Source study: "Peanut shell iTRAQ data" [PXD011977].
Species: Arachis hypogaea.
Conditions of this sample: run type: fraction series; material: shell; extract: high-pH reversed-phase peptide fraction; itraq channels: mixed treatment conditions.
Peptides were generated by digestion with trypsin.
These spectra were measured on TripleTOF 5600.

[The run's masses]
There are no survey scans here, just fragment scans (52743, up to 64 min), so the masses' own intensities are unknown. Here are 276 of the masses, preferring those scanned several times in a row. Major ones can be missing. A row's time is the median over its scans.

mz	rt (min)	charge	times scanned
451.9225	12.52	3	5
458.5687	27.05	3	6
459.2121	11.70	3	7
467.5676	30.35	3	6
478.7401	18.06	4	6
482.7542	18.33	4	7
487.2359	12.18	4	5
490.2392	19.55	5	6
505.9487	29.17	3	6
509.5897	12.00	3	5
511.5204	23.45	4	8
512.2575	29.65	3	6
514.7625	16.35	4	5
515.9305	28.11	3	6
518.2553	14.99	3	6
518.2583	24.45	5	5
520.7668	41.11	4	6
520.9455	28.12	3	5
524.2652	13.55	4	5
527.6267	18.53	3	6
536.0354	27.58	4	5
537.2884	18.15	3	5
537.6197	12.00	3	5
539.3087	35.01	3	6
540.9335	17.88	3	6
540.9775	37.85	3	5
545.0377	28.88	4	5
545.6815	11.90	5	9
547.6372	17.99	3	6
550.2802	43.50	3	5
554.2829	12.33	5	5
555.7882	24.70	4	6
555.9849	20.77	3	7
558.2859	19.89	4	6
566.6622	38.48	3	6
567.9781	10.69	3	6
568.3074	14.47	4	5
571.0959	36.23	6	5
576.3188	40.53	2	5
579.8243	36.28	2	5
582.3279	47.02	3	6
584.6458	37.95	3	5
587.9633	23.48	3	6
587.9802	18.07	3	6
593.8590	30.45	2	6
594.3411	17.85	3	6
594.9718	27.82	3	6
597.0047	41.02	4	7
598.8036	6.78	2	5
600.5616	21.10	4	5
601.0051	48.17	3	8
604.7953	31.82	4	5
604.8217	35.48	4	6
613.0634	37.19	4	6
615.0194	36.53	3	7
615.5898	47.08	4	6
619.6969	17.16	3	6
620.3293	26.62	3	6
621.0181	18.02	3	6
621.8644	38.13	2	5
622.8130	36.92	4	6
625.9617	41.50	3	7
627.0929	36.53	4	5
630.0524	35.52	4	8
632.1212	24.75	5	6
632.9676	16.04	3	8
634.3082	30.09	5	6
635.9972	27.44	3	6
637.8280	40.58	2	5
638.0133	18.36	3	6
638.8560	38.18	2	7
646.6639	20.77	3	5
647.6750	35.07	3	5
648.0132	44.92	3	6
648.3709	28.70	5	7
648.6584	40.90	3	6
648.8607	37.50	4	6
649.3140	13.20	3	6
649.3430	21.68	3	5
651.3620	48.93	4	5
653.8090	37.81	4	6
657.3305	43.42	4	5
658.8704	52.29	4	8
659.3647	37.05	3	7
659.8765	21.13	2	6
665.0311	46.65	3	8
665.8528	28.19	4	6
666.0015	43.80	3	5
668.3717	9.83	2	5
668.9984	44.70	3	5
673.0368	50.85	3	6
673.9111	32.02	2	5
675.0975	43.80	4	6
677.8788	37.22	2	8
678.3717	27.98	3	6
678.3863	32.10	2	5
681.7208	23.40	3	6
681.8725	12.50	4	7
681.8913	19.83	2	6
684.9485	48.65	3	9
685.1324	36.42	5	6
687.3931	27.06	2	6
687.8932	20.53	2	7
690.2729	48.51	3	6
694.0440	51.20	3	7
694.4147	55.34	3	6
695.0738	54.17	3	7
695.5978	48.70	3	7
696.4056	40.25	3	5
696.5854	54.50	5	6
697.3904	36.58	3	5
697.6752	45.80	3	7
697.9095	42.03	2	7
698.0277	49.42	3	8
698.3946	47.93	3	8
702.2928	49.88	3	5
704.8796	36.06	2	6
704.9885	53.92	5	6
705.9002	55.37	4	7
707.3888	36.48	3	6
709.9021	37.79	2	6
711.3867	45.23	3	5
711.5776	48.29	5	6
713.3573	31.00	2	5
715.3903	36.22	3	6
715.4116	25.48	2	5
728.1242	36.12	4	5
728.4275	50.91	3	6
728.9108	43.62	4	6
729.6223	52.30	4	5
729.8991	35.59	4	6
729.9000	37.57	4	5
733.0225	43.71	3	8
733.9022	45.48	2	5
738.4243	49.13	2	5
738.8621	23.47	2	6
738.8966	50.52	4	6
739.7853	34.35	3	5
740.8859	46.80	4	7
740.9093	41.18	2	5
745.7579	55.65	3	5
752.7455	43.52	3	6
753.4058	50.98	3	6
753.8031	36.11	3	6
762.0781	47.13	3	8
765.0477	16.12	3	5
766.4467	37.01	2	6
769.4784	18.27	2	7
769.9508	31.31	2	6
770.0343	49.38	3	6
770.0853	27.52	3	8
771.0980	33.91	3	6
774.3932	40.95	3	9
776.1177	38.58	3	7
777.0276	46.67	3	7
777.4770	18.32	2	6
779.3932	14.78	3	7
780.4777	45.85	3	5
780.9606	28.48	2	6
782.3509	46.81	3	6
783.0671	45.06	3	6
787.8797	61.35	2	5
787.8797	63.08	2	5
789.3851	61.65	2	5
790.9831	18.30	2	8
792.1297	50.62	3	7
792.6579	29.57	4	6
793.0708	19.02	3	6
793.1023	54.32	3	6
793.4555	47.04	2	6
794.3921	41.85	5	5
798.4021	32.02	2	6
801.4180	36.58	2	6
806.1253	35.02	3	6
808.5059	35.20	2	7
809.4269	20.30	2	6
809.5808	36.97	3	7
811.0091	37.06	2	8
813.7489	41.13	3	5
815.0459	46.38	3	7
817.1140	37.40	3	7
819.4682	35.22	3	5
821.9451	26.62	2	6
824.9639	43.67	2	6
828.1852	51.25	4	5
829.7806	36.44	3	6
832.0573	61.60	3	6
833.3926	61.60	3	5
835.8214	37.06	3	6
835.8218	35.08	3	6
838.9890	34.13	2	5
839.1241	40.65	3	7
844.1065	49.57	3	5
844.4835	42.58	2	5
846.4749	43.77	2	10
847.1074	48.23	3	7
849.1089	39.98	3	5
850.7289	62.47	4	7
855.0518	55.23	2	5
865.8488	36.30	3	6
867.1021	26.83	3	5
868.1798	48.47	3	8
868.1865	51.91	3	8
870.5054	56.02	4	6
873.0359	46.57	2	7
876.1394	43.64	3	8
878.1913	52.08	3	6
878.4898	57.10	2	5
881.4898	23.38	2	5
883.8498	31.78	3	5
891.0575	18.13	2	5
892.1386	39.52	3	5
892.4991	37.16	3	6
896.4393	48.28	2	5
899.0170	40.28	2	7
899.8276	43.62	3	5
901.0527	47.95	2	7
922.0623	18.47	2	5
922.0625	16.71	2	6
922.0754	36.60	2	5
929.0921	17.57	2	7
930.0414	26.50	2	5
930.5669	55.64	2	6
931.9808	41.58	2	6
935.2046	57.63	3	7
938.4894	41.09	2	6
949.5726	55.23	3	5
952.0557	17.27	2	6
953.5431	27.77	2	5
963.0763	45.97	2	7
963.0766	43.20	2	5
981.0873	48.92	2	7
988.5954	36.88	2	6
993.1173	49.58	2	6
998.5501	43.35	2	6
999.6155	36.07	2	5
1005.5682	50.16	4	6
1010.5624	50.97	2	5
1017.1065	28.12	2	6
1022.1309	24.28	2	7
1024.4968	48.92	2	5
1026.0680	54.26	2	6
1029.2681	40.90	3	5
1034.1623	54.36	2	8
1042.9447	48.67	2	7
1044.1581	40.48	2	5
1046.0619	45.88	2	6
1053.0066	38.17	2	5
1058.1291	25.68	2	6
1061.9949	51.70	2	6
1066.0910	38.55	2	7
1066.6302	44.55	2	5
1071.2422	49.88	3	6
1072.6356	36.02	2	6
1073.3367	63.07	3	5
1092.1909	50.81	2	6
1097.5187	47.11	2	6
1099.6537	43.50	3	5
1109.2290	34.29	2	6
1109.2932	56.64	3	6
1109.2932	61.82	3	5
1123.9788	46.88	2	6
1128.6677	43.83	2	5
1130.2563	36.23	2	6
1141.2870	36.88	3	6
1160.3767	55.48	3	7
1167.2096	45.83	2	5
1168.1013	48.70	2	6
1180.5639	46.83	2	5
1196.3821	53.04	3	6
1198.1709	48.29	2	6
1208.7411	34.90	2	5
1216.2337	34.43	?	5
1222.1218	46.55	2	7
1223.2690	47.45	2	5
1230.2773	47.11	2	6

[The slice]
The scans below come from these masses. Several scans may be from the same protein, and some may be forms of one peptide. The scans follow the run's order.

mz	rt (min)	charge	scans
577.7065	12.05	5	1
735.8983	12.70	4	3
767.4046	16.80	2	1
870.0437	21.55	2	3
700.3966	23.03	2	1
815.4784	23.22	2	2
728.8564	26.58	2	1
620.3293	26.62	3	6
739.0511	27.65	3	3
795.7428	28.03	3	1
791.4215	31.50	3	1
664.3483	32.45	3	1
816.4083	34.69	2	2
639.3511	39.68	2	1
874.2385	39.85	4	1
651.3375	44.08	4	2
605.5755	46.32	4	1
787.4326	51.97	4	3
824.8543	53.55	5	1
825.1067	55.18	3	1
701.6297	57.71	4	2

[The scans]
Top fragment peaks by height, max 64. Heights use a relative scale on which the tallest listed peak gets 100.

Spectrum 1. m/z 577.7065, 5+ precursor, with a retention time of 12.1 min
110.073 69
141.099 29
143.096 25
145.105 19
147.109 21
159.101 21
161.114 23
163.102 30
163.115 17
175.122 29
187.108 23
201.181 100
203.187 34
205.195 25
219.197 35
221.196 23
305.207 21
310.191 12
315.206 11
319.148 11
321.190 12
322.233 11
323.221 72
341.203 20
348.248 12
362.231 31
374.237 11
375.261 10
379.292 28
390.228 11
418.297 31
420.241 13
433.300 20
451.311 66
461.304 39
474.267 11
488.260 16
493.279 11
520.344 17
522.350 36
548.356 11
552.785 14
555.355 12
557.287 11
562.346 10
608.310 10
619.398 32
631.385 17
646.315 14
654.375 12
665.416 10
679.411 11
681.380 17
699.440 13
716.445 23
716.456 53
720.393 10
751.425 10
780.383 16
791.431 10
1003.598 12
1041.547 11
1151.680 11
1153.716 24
Ranked matches: unidentified

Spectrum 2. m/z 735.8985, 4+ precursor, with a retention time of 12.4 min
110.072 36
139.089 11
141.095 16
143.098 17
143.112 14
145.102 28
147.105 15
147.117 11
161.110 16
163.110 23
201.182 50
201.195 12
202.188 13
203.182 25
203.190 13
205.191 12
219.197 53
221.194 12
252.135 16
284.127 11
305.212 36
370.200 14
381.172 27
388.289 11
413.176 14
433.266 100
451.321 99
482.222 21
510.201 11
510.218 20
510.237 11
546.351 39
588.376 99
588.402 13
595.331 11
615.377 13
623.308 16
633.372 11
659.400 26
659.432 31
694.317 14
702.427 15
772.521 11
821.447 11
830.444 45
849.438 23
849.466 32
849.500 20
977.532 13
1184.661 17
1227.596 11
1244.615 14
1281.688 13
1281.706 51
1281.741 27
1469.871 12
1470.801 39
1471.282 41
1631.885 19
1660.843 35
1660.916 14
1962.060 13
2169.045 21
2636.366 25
Ranked matches:
1. [iTRAQ8plex]-QISSEMSC[Carbamidomethyl]K[iTRAQ8plex]PPGEEIAHK[iTRAQ8plex]: 0.65
2. [iTRAQ8plex]-QISSEM[Oxidation]AC[Carbamidomethyl]K[iTRAQ8plex]PPGEEIAHK[iTRAQ8plex]: 0.25
Source protein: Protein SIEVE ELEMENT OCCLUSION B (Ahy_A09g043248, A0A445BHW9), if the peptide is right
Fragment assignments, taking the likeliest candidate:
110.07: Imm-H
252.14: internal-PPG
305.21: tag ion
433.27: b1
451.32: y1
510.22: internal-PPGEE
546.35: b2
588.38: y2
615.38: b3-H2O
821.45: b9-H2O^2+
830.44: b9^2+
849.47: b5
1184.66: y8
1281.71: y9
2169.05: b14

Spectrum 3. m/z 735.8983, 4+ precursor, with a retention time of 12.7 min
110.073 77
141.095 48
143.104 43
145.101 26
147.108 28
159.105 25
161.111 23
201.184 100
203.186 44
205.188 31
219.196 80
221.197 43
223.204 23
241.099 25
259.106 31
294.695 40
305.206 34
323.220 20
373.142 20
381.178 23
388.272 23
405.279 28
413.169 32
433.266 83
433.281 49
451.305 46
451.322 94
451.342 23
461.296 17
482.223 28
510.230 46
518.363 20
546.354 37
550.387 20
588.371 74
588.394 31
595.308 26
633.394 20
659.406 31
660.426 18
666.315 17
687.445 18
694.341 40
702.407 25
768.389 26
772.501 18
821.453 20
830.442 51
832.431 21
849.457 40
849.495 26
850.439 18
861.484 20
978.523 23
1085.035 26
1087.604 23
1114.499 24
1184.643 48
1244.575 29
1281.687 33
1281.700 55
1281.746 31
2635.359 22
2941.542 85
Ranked matches:
1. [iTRAQ8plex]-QISSEMSC[Carbamidomethyl]K[iTRAQ8plex]PPGEEIAHK[iTRAQ8plex]: 0.75
2. [iTRAQ8plex]-QISSEM[Oxidation]AC[Carbamidomethyl]K[iTRAQ8plex]PPGEEIAHK[iTRAQ8plex]: 0.25
Source protein: Protein SIEVE ELEMENT OCCLUSION B (Ahy_A09g043248, A0A445BHW9), if the peptide is right
Fragment assignments, taking the likeliest candidate:
110.07: Imm-H
294.70: y2^2+
381.18: internal-PPGE
405.28: a1
433.27: b1
451.32: y1
518.36: a2
546.35: b2
588.37: y2
633.39: b3
659.41: y3
702.41: b4-H2O
772.50: y4
830.44: b9^2+
832.43: b5-NH3
849.46: b5
1085.04: b14^2+
1087.60: y7
1184.64: y8
1281.70: y9

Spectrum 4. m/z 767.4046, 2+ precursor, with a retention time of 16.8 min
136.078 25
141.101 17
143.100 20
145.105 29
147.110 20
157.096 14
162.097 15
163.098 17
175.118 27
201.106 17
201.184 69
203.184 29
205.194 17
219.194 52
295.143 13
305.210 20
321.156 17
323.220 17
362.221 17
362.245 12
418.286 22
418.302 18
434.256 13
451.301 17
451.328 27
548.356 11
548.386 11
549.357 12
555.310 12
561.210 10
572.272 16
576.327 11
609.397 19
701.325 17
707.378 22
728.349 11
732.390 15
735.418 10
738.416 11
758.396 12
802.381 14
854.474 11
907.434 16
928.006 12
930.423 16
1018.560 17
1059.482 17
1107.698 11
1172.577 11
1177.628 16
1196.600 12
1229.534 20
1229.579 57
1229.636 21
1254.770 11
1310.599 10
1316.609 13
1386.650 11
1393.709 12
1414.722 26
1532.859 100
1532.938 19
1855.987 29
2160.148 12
Ranked matches:
1. [iTRAQ8plex]-GLEQTESFYR: 0.90
Source protein: Pentatricopeptide repeat-containing protein (Ahy_A08g039777, A0A445BXA8)
Fragment assignments:
136.08: Imm-Y
175.12: y1
305.21: tag ion
321.16: y2-NH3
572.27: y4
701.33: y5
758.40: prec-H2O^2+
802.38: y6
930.42: y7
1059.48: y8
1172.58: y9
1196.60: b8

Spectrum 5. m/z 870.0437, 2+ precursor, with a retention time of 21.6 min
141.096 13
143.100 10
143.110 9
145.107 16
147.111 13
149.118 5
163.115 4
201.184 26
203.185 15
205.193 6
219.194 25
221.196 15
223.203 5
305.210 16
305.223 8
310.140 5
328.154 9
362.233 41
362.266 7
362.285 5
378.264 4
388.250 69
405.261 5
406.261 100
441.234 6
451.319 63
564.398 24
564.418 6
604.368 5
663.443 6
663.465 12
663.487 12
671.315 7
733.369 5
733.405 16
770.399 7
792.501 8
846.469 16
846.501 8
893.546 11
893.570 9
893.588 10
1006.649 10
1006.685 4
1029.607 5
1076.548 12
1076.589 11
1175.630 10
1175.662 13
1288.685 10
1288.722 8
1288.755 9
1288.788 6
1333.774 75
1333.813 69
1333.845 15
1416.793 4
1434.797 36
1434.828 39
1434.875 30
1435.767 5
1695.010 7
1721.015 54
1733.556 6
Ranked matches:
1. [iTRAQ8plex]-TPTEITEVIK[iTRAQ8plex]: 0.99
Source protein: Protein SIEVE ELEMENT OCCLUSION B (Ahy_A09g043248, A0A445BHW9)
Fragment assignments:
310.14: internal-PTE-H2O
328.15: internal-PTE
378.26: a1
406.26: b1
441.23: internal-PTEI
451.32: y1
564.40: y2
604.37: b3
663.47: y3
733.41: b4
792.50: y4
846.50: b5
893.57: y5
1006.65: y6
1076.59: b7
1175.63: b8
1288.72: b9
1333.77: y9

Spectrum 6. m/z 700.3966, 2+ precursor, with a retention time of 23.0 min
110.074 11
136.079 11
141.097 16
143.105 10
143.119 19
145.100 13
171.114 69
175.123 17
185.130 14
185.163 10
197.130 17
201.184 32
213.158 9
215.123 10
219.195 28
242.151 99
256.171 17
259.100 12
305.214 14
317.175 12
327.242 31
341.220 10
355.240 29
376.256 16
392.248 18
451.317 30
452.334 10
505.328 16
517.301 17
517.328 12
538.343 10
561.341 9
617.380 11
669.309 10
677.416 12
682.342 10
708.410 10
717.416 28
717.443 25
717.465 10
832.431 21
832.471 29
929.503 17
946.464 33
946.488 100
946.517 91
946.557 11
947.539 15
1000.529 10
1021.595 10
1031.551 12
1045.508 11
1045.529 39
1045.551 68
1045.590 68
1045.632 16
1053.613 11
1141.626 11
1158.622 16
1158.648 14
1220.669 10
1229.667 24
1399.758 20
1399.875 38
Ranked matches:
1. VAALVNDTVGTLAR: 0.85
2. another sequence or form: 0.15
Source protein: Phosphotransferase (Ahy_B05g074721, A0A444YZK1)
Fragment assignments:
143.12: a2
171.11: b2
242.15: b3
355.24: b4
517.30: y5
717.42: y7
832.43: y8
946.49: y9
1045.55: y10
1141.63: y11-NH3
1158.65: y11
1229.67: y12

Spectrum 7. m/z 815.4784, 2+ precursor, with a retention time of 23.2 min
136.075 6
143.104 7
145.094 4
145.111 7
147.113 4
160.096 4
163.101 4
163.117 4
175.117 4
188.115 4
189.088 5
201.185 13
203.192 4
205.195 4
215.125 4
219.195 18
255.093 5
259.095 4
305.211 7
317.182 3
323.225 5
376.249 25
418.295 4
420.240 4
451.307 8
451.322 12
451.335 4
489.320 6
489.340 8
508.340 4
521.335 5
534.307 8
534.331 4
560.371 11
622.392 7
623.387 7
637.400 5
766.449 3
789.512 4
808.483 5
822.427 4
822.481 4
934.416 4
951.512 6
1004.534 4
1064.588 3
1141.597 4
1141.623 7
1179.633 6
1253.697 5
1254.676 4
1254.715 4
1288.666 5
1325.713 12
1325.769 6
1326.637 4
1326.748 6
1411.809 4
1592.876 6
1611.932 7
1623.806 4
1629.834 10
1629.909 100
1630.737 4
Ranked matches:
1. [iTRAQ8plex]-AIAFDEIDK[iTRAQ8plex]: 0.99
Source protein: Elongation factor Tu (Ahy_B06g080075, A0A444YGW9)
Fragment assignments:
305.21: tag ion
376.25: b1
451.32: y1
489.34: b2
560.37: b3
808.48: y4
822.48: b5
951.51: b6
1064.59: b7
1141.60: y7
1179.63: b8
1254.68: y8

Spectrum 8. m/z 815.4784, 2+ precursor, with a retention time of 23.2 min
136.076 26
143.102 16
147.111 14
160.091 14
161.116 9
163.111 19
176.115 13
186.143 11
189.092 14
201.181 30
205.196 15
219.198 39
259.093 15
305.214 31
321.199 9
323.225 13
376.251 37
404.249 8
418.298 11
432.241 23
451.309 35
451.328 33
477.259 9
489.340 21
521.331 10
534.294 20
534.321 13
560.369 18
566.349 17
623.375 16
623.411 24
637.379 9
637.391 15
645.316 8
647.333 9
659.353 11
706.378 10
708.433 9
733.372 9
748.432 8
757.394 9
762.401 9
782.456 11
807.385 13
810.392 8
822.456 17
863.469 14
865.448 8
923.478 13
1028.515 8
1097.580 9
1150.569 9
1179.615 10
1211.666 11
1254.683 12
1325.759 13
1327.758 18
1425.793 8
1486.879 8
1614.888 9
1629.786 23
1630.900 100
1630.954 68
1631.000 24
The same precursor as scan 7 and at about the same time. Recurring here: that scan's b1, b2, b3, b8 and y8.
Ranked matches:
1. [iTRAQ8plex]-AIAFDEIDK[iTRAQ8plex]: 0.98
Source protein: Elongation factor Tu (Ahy_B06g080075, A0A444YGW9)
Fragment assignments:
305.21: tag ion
376.25: b1
451.31: y1
489.34: b2
560.37: b3
566.35: y2
822.46: b5
1179.62: b8
1254.68: y8

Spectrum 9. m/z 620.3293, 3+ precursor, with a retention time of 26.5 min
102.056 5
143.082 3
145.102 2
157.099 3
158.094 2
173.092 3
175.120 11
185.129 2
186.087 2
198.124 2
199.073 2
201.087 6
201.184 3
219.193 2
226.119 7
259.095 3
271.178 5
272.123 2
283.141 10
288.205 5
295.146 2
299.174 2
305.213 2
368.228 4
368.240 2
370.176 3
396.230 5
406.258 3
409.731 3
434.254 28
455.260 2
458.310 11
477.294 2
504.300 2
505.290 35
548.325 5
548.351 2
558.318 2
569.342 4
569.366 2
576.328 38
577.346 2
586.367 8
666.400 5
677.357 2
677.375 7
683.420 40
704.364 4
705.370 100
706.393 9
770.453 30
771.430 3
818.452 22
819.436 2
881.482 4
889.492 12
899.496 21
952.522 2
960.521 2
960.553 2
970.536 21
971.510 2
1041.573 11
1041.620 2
Ranked matches:
1. [iTRAQ8plex]-EAAELAAESPQGILR: 0.99
Source protein: Clathrin heavy chain (Ahy_A07g031850, A0A445C5B9)
Fragment assignments:
102.06: Imm-E
143.08: internal-AA
158.09: y1-NH3
173.09: internal-AE-CO
175.12: y1
185.13: internal-LA
186.09: internal-QG
198.12: internal-PQ-CO
201.09: internal-AE
226.12: internal-PQ
271.18: y2-NH3
272.12: internal-AAE
283.14: internal-PQG
288.21: y2
299.17: internal-QGI
305.21: tag ion
406.26: a1
434.25: b1
458.31: y4
477.29: a2
505.29: b2
548.33: a3
558.32: b3-H2O
569.34: y5-NH3
576.33: b3
586.37: y5
666.40: y6-NH3
677.38: a4
683.42: y6
705.37: b4
770.45: y7
818.45: b5
881.48: y8-H2O
889.49: b6
899.50: y8
952.52: y9-H2O
960.52: b7
970.54: y9
1041.57: y10

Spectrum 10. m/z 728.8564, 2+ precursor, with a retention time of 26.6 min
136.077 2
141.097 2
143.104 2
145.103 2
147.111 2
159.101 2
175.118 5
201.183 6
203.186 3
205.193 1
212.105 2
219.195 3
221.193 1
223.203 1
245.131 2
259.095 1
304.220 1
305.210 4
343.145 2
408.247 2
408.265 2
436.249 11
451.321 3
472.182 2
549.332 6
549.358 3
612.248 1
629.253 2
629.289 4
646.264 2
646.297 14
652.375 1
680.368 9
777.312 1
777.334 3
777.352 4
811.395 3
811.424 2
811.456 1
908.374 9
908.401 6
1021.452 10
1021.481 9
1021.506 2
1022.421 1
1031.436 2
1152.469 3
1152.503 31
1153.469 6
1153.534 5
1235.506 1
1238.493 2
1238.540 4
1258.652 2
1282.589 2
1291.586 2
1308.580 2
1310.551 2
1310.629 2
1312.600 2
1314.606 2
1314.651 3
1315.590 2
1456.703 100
Ranked matches:
1. [iTRAQ8plex]-MLMMPGGMER: 0.99
Source protein: UDP-glucose 4,6-dehydratase (Ahy_A07g037085, A0A445CHU1)
Fragment assignments:
175.12: y1
305.21: tag ion
408.27: a1
436.25: b1
472.18: internal-PGGME
549.33: b2
646.30: y6
652.38: a3
680.37: b3
777.33: y7
811.42: b4
908.37: y8
1021.45: y9
1153.53: b8
1282.59: b9
1456.70: prec

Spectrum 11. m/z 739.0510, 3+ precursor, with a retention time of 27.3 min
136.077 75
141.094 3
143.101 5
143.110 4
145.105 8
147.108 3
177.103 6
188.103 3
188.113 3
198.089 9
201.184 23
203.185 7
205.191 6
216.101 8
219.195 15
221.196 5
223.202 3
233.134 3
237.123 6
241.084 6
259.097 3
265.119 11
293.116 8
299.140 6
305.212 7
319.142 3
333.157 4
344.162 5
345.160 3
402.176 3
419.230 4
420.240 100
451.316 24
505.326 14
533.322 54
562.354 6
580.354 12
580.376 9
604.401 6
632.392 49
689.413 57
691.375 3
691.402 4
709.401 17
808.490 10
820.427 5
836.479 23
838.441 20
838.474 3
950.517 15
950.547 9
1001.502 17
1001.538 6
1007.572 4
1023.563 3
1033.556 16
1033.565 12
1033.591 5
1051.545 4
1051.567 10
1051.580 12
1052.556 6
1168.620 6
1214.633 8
Ranked matches:
1. [iTRAQ8plex]-DIVGFNTYYEEEK[iTRAQ8plex]: 0.99
Source protein: Uncharacterized protein (Ahy_A04g017068, A0A445D9V5)
Fragment assignments:
136.08: Imm-Y
237.12: internal-TY-CO
265.12: internal-TY
305.21: tag ion
420.24: b1
451.32: y1
505.33: a2
533.32: b2
562.35: y2-H2O
580.35: y2
604.40: a3
632.39: b3
689.41: b4
709.40: y3
820.43: y4-H2O
836.48: b5
838.44: y4
950.52: b6
1001.50: y5
1033.57: b7-H2O
1051.57: b7
1214.63: b8

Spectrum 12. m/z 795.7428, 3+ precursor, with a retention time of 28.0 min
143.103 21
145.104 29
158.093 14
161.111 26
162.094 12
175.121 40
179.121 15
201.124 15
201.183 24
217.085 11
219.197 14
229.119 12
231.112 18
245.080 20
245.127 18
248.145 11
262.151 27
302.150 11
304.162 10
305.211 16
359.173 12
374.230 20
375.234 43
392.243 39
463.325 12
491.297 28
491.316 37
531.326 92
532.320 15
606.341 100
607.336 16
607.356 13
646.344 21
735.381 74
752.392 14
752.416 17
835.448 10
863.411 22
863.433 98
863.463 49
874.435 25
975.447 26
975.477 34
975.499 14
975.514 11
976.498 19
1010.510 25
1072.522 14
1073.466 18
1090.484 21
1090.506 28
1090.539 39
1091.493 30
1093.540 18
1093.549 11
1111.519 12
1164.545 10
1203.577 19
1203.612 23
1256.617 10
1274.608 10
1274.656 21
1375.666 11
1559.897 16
Ranked matches:
1. [iTRAQ8plex]-SVDEQFTALDTNNDGVLSR: 0.99
Source protein: EF-hand domain-containing protein (Ahy_A01g003983, A0A445EUE7)
Fragment assignments:
158.09: y1-NH3
175.12: y1
201.12: internal-LS
229.12: internal-LD
245.13: y2-NH3
262.15: y2
305.21: tag ion
375.23: y3
392.24: b1
463.33: a2
491.32: b2
531.33: y5
606.34: b3
646.34: y6
735.38: b4
835.45: a5
863.43: b5
874.44: y8
975.48: y9
1010.51: b6
1072.52: y10-H2O
1073.47: y10-NH3
1090.51: y10
1093.55: b7-H2O
1203.61: y11
1256.62: y12-H2O
1274.66: y12
1375.67: y13

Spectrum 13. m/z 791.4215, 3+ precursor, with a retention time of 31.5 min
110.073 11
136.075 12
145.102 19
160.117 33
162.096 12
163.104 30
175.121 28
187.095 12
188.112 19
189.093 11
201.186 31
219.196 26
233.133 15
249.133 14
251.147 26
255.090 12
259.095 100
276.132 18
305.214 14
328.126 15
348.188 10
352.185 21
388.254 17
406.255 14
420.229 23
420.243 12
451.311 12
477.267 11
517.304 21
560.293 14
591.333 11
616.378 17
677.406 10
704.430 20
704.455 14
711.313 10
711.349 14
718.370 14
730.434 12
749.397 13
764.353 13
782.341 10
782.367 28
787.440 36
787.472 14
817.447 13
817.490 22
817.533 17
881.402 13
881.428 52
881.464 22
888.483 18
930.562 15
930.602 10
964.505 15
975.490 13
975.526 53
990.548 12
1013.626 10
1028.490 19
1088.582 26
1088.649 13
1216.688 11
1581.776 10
Ranked matches:
1. [iTRAQ8plex]-DGM[Oxidation]SAVFQQLSTGNVTAGLR: 0.99
Source protein: Adenylyl cyclase-associated protein (Ahy_A07g036299, A0A445CFT3)
Fragment assignments:
175.12: y1
305.21: tag ion
420.24: b1
477.27: b2
517.30: y5
616.38: y6
718.37: b5-CH4SO
730.43: y7
764.35: b5-H2O
782.37: b5
787.44: y8
881.43: b6
888.48: y9
964.51: b7-CH4SO
975.53: y10
1028.49: b7
1216.69: y12

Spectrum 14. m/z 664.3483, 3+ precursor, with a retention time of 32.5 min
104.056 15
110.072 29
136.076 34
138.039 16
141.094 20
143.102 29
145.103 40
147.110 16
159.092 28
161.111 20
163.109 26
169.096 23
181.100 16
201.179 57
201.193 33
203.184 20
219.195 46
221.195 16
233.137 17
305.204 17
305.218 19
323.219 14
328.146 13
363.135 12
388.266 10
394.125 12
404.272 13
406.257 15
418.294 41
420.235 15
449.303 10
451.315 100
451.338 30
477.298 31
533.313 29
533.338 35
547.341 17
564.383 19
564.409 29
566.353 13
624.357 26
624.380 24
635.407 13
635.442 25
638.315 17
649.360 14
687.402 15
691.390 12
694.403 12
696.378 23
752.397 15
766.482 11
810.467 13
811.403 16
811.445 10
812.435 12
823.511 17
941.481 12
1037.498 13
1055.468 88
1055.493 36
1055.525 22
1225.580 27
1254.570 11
Ranked matches:
1. [iTRAQ8plex]-LDYDEDIGMALK[iTRAQ8plex]: 0.99
Source protein: TPR repeat-containing thioredoxin TDX (Ahy_B03g062379, A0A444ZTX8)
Fragment assignments:
104.06: Imm-M
136.08: Imm-Y
394.13: internal-DYD
418.29: b1
451.32: y1
533.31: b2
564.41: y2
635.44: y3
696.38: b3
766.48: y4
811.40: b4
823.51: y5
1055.49: b6
1225.58: b8

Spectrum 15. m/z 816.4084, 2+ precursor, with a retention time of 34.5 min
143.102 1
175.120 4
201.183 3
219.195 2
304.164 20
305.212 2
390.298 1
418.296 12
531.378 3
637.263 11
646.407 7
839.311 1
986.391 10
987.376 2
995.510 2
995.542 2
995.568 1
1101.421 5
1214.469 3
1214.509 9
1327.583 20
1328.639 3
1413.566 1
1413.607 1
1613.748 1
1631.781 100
Ranked matches:
1. [iTRAQ8plex]-LLDFSDSMDER: 0.99
Source protein: Uncharacterized protein (Ahy_A04g017068, A0A445D9V5)
Fragment assignments:
175.12: y1
304.16: y2
305.21: tag ion
390.30: a1
418.30: b1
531.38: b2
637.26: y5
646.41: b3
839.31: y7
986.39: y8
995.54: b6
1101.42: y9
1214.51: y10
1328.64: b9

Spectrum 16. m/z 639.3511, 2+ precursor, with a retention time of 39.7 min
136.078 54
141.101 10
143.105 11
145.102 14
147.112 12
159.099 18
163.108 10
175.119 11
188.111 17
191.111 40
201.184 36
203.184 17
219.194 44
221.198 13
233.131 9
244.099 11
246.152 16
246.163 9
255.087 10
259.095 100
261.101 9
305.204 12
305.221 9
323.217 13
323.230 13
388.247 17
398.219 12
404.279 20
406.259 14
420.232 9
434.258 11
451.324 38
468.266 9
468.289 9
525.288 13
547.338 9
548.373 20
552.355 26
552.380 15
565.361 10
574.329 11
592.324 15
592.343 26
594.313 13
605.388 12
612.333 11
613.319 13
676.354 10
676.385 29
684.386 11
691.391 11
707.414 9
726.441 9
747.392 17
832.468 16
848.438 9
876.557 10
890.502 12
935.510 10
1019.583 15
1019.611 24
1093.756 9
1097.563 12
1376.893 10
Ranked matches: unassigned

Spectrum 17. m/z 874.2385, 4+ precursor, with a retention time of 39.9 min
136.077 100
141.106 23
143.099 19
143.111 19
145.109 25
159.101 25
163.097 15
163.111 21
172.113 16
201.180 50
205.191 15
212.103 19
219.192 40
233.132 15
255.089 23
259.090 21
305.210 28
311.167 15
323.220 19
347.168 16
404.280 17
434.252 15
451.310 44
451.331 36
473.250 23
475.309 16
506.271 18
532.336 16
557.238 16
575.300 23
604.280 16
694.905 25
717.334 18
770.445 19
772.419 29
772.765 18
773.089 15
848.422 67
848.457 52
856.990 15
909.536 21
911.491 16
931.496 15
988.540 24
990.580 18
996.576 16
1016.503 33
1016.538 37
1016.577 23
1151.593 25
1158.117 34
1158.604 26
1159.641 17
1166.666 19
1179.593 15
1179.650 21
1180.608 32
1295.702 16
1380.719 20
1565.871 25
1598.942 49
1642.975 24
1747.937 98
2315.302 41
Ranked matches:
1. [iTRAQ8plex]-GLGGSGDPAYPGGPFFNPLGFGK[iTRAQ8plex]DEK[iTRAQ8plex]: 0.90
Source protein: Chlorophyll a-b binding protein, chloroplastic (Ahy_A07g031002, A0A445C2K4)
Fragment assignments:
136.08: Imm-Y
212.10: internal-PGG
305.21: tag ion
451.31: y1
475.31: b2
532.34: b3
694.91: y7^2+
772.42: y16^3+
848.46: b7
856.99: y10^2+
988.54: a9
1016.54: b9
1151.59: a10
1158.12: y16^2+
1179.59: b10
1598.94: y9
2315.30: y16

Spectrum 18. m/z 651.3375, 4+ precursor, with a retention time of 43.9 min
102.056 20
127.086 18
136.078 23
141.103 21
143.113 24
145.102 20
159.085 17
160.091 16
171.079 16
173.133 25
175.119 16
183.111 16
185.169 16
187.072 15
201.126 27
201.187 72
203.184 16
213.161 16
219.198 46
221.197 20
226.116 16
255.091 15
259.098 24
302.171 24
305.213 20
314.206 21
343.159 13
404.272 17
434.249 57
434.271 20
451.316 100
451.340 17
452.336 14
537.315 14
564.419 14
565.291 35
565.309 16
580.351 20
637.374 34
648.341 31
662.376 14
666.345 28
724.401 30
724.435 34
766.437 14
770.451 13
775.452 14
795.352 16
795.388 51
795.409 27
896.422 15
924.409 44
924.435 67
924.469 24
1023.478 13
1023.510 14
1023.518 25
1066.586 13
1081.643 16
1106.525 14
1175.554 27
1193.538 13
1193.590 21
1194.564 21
Ranked matches:
1. [iTRAQ8plex]-EMTEEVTSILVADGVSGEK[iTRAQ8plex]: 0.99
Source protein: FAD-binding FR-type domain-containing protein (Ahy_A09g042124, A0A445BET8)
Fragment assignments:
102.06: Imm-E
302.17: internal-TSI
305.21: tag ion
314.21: internal-SIL
343.16: internal-VADG
434.25: b1
451.32: y1
565.29: b2
580.35: y2
637.37: y3
648.34: b3-H2O
666.35: b3
724.40: y4
795.39: b4
924.44: b5
1023.51: b6
1066.59: y8
1106.53: b7-H2O
1193.59: b8-H2O

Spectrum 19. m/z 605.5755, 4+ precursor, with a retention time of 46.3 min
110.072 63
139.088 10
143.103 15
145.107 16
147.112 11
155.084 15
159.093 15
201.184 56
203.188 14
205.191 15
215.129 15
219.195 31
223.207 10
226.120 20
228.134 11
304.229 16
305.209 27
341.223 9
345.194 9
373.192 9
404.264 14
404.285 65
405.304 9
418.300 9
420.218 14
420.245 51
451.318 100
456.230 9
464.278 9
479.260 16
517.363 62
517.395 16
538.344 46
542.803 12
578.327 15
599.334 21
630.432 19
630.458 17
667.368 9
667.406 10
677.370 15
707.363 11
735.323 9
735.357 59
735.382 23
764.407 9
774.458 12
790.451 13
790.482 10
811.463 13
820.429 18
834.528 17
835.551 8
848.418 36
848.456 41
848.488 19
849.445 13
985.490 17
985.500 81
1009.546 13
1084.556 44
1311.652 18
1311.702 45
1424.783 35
Ranked matches:
1. [iTRAQ8plex]-DWELHVLNLLTNESK[iTRAQ8plex]: 0.99
Source protein: Dipeptidyl peptidase (Ahy_A08g038010, A0A445BSD1)
Fragment assignments:
110.07: Imm-H
159.09: Imm-W
228.13: internal-LN
420.25: b1
451.32: y1
479.26: internal-ELHV
538.34: y2
578.33: a2
599.33: b7^2+
667.37: y14^3+
667.41: y3
707.36: a3
735.36: b3
764.41: y4-NH3
811.46: b11-NH3^2+
848.46: b4
985.50: b5
1084.56: b6
1311.70: b8
1424.78: b9

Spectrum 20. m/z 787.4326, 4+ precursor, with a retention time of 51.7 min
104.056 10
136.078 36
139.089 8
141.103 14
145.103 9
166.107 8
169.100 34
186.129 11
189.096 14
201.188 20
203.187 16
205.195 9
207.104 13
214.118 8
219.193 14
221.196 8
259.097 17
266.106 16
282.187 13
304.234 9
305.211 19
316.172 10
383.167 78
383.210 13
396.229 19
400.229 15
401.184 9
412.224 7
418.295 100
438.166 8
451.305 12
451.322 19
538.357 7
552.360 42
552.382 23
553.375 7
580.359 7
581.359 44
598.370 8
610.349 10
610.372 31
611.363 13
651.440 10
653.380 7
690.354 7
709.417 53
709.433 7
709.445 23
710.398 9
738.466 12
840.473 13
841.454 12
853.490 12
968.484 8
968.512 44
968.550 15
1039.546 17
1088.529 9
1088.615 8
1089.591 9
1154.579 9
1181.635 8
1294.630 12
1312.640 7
Ranked matches:
1. [iTRAQ8plex]-LYQMQAN[Deamidated]GTLLFPAINVNDSVTK[iTRAQ8plex]: 0.98
Source protein: Adenosylhomocysteinase (Ahy_B03g061767, A0A444ZRU7)
Fragment assignments:
136.08: Imm-Y
214.12: internal-NV
305.21: tag ion
418.30: b1
451.32: y1
552.36: y2
553.38: a2
581.36: b2
651.44: y3
709.42: b3
738.47: y4
840.47: b4
853.49: y5
968.51: b5
968.55: y15^2+
1039.55: b6
1154.58: b7
1294.63: b9-H2O
1312.64: b9

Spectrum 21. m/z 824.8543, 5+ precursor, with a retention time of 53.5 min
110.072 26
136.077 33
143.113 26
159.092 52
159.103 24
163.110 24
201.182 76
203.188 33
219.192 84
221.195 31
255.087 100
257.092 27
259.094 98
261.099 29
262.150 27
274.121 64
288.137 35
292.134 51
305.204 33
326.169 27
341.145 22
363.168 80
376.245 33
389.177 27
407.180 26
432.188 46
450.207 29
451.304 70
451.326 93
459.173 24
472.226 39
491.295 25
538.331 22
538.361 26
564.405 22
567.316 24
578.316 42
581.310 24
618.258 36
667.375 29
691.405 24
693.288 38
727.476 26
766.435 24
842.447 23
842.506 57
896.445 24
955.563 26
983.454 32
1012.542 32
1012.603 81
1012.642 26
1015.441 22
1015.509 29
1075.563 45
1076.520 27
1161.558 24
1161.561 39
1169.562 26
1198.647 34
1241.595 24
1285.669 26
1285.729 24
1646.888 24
Ranked matches:
1. [iTRAQ8plex]-ELSFDHGAPFFSVSK[iTRAQ8plex]PEVQSIVQEWESK[iTRAQ8plex]: 0.60
2. another sequence or form: 0.40
Source protein: Amine oxidase domain-containing protein (Ahy_A07g036898, A0A445CHA8), if the peptide is right
Fragment assignments:
110.07: Imm-H
159.09: Imm-W
451.33: y1
1015.51: b6-H2O
1075.56: y23^3+
1161.56: b8

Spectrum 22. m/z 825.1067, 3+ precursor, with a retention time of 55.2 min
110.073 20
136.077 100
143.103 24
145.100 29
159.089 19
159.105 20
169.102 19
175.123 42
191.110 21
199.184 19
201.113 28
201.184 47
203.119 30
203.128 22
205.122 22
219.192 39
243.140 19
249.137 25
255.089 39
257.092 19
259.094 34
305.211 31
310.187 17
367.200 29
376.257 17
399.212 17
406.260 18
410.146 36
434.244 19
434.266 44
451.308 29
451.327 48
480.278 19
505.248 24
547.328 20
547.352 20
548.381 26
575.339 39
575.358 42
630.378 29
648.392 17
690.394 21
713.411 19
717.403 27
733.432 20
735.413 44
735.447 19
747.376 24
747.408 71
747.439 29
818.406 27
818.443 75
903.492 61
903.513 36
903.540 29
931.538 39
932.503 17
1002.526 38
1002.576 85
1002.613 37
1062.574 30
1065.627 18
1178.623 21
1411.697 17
Ranked matches:
1. [iTRAQ8plex]-EITSPAVYMDMLAGDSSILR: 0.90
Source protein: SLH domain-containing protein (Ahy_A05g022182, A0A445CZW9)
Fragment assignments:
136.08: Imm-Y
175.12: y1
406.26: a1
434.27: b1
547.35: b2
575.36: y5
630.38: b3-H2O
648.39: b3
690.39: y6
717.40: b4-H2O
735.41: b4
747.41: y7
818.44: y8
903.51: b6
931.54: y9
1002.58: b7
1062.57: y10
1411.70: b10

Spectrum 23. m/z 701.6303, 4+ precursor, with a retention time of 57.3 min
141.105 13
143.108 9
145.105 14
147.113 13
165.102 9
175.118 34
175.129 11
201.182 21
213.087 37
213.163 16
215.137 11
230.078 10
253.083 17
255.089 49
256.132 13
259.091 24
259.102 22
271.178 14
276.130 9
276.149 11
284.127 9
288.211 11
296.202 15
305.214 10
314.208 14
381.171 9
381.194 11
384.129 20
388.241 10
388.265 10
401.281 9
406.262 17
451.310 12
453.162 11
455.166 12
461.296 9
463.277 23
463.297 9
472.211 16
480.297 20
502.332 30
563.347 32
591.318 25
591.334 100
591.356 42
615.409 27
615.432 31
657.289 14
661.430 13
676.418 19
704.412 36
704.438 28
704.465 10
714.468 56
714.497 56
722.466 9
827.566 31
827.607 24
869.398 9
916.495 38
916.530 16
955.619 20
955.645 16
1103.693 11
Ranked matches:
1. [iTRAQ8plex]-TGQLPDPASTDNAEFQIVLTIIR: 0.99
Source protein: Adenosylhomocysteinase (Ahy_B03g061767, A0A444ZRU7)
Fragment assignments:
175.12: y1
271.18: y2-NH3
381.17: internal-PDPA
401.28: y3
406.26: b1
463.28: b2
502.33: y4
563.35: a3
591.33: b3
615.41: y5
676.42: a4
704.41: b4
714.50: y6
827.57: y7
916.50: b6
955.62: y8

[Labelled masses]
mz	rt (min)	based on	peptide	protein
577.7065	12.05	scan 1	not assigned	-
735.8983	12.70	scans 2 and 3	[iTRAQ8plex]-QISSEMSC[Carbamidomethyl]K[iTRAQ8plex]PPGEEIAHK[iTRAQ8plex] (uncertain)	Protein SIEVE ELEMENT OCCLUSION B (A0A445BHW9), if the peptide is right
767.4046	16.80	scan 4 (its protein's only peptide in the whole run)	[iTRAQ8plex]-GLEQTESFYR	Pentatricopeptide repeat-containing protein (A0A445BXA8) (rests on one peptide)
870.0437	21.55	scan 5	[iTRAQ8plex]-TPTEITEVIK[iTRAQ8plex]	Protein SIEVE ELEMENT OCCLUSION B (A0A445BHW9)
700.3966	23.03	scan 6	VAALVNDTVGTLAR	Phosphotransferase (A0A444YZK1)
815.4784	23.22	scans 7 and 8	[iTRAQ8plex]-AIAFDEIDK[iTRAQ8plex]	Elongation factor Tu (A0A444YGW9)
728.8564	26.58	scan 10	[iTRAQ8plex]-MLMMPGGMER	UDP-glucose 4,6-dehydratase (A0A445CHU1)
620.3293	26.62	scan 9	[iTRAQ8plex]-EAAELAAESPQGILR	Clathrin heavy chain (A0A445C5B9)
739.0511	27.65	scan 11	[iTRAQ8plex]-DIVGFNTYYEEEK[iTRAQ8plex]	Uncharacterized protein (A0A445D9V5)
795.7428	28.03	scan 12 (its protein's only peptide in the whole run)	[iTRAQ8plex]-SVDEQFTALDTNNDGVLSR	EF-hand domain-containing protein (A0A445EUE7) (rests on one peptide)
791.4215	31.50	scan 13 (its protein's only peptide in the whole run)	[iTRAQ8plex]-DGM[Oxidation]SAVFQQLSTGNVTAGLR	Adenylyl cyclase-associated protein (A0A445CFT3) (rests on one peptide)
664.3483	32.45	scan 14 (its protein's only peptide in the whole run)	[iTRAQ8plex]-LDYDEDIGMALK[iTRAQ8plex]	TPR repeat-containing thioredoxin TDX (A0A444ZTX8) (rests on one peptide)
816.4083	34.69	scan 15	[iTRAQ8plex]-LLDFSDSMDER	Uncharacterized protein (A0A445D9V5)
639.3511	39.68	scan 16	not assigned	-
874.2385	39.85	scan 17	[iTRAQ8plex]-GLGGSGDPAYPGGPFFNPLGFGK[iTRAQ8plex]DEK[iTRAQ8plex]	Chlorophyll a-b binding protein, chloroplastic (A0A445C2K4)
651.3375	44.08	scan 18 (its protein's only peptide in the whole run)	[iTRAQ8plex]-EMTEEVTSILVADGVSGEK[iTRAQ8plex]	FAD-binding FR-type domain-containing protein (A0A445BET8) (rests on one peptide)
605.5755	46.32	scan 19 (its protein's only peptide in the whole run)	[iTRAQ8plex]-DWELHVLNLLTNESK[iTRAQ8plex]	Dipeptidyl peptidase (A0A445BSD1) (rests on one peptide)
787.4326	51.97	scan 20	[iTRAQ8plex]-LYQMQAN[Deamidated]GTLLFPAINVNDSVTK[iTRAQ8plex]	Adenosylhomocysteinase (A0A444ZRU7)
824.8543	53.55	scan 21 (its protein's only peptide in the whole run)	[iTRAQ8plex]-ELSFDHGAPFFSVSK[iTRAQ8plex]PEVQSIVQEWESK[iTRAQ8plex] (uncertain)	Amine oxidase domain-containing protein (A0A445CHA8), if the peptide is right (rests on one peptide)
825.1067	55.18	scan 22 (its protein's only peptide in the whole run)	[iTRAQ8plex]-EITSPAVYMDMLAGDSSILR	SLH domain-containing protein (A0A445CZW9) (rests on one peptide)
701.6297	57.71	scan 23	[iTRAQ8plex]-TGQLPDPASTDNAEFQIVLTIIR	Adenosylhomocysteinase (A0A444ZRU7)

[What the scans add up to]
- Scans 11 and 15: 2 peptides of Uncharacterized protein (Ahy_A04g017068, A0A445D9V5). These scans cover residues 357-369 and 425-435 of its 446 residues.
- Scans 20 and 23: 2 peptides of Adenosylhomocysteinase (Ahy_B03g061767, A0A444ZRU7). These scans cover residues 160-182 and 213-235 of its 485 residues.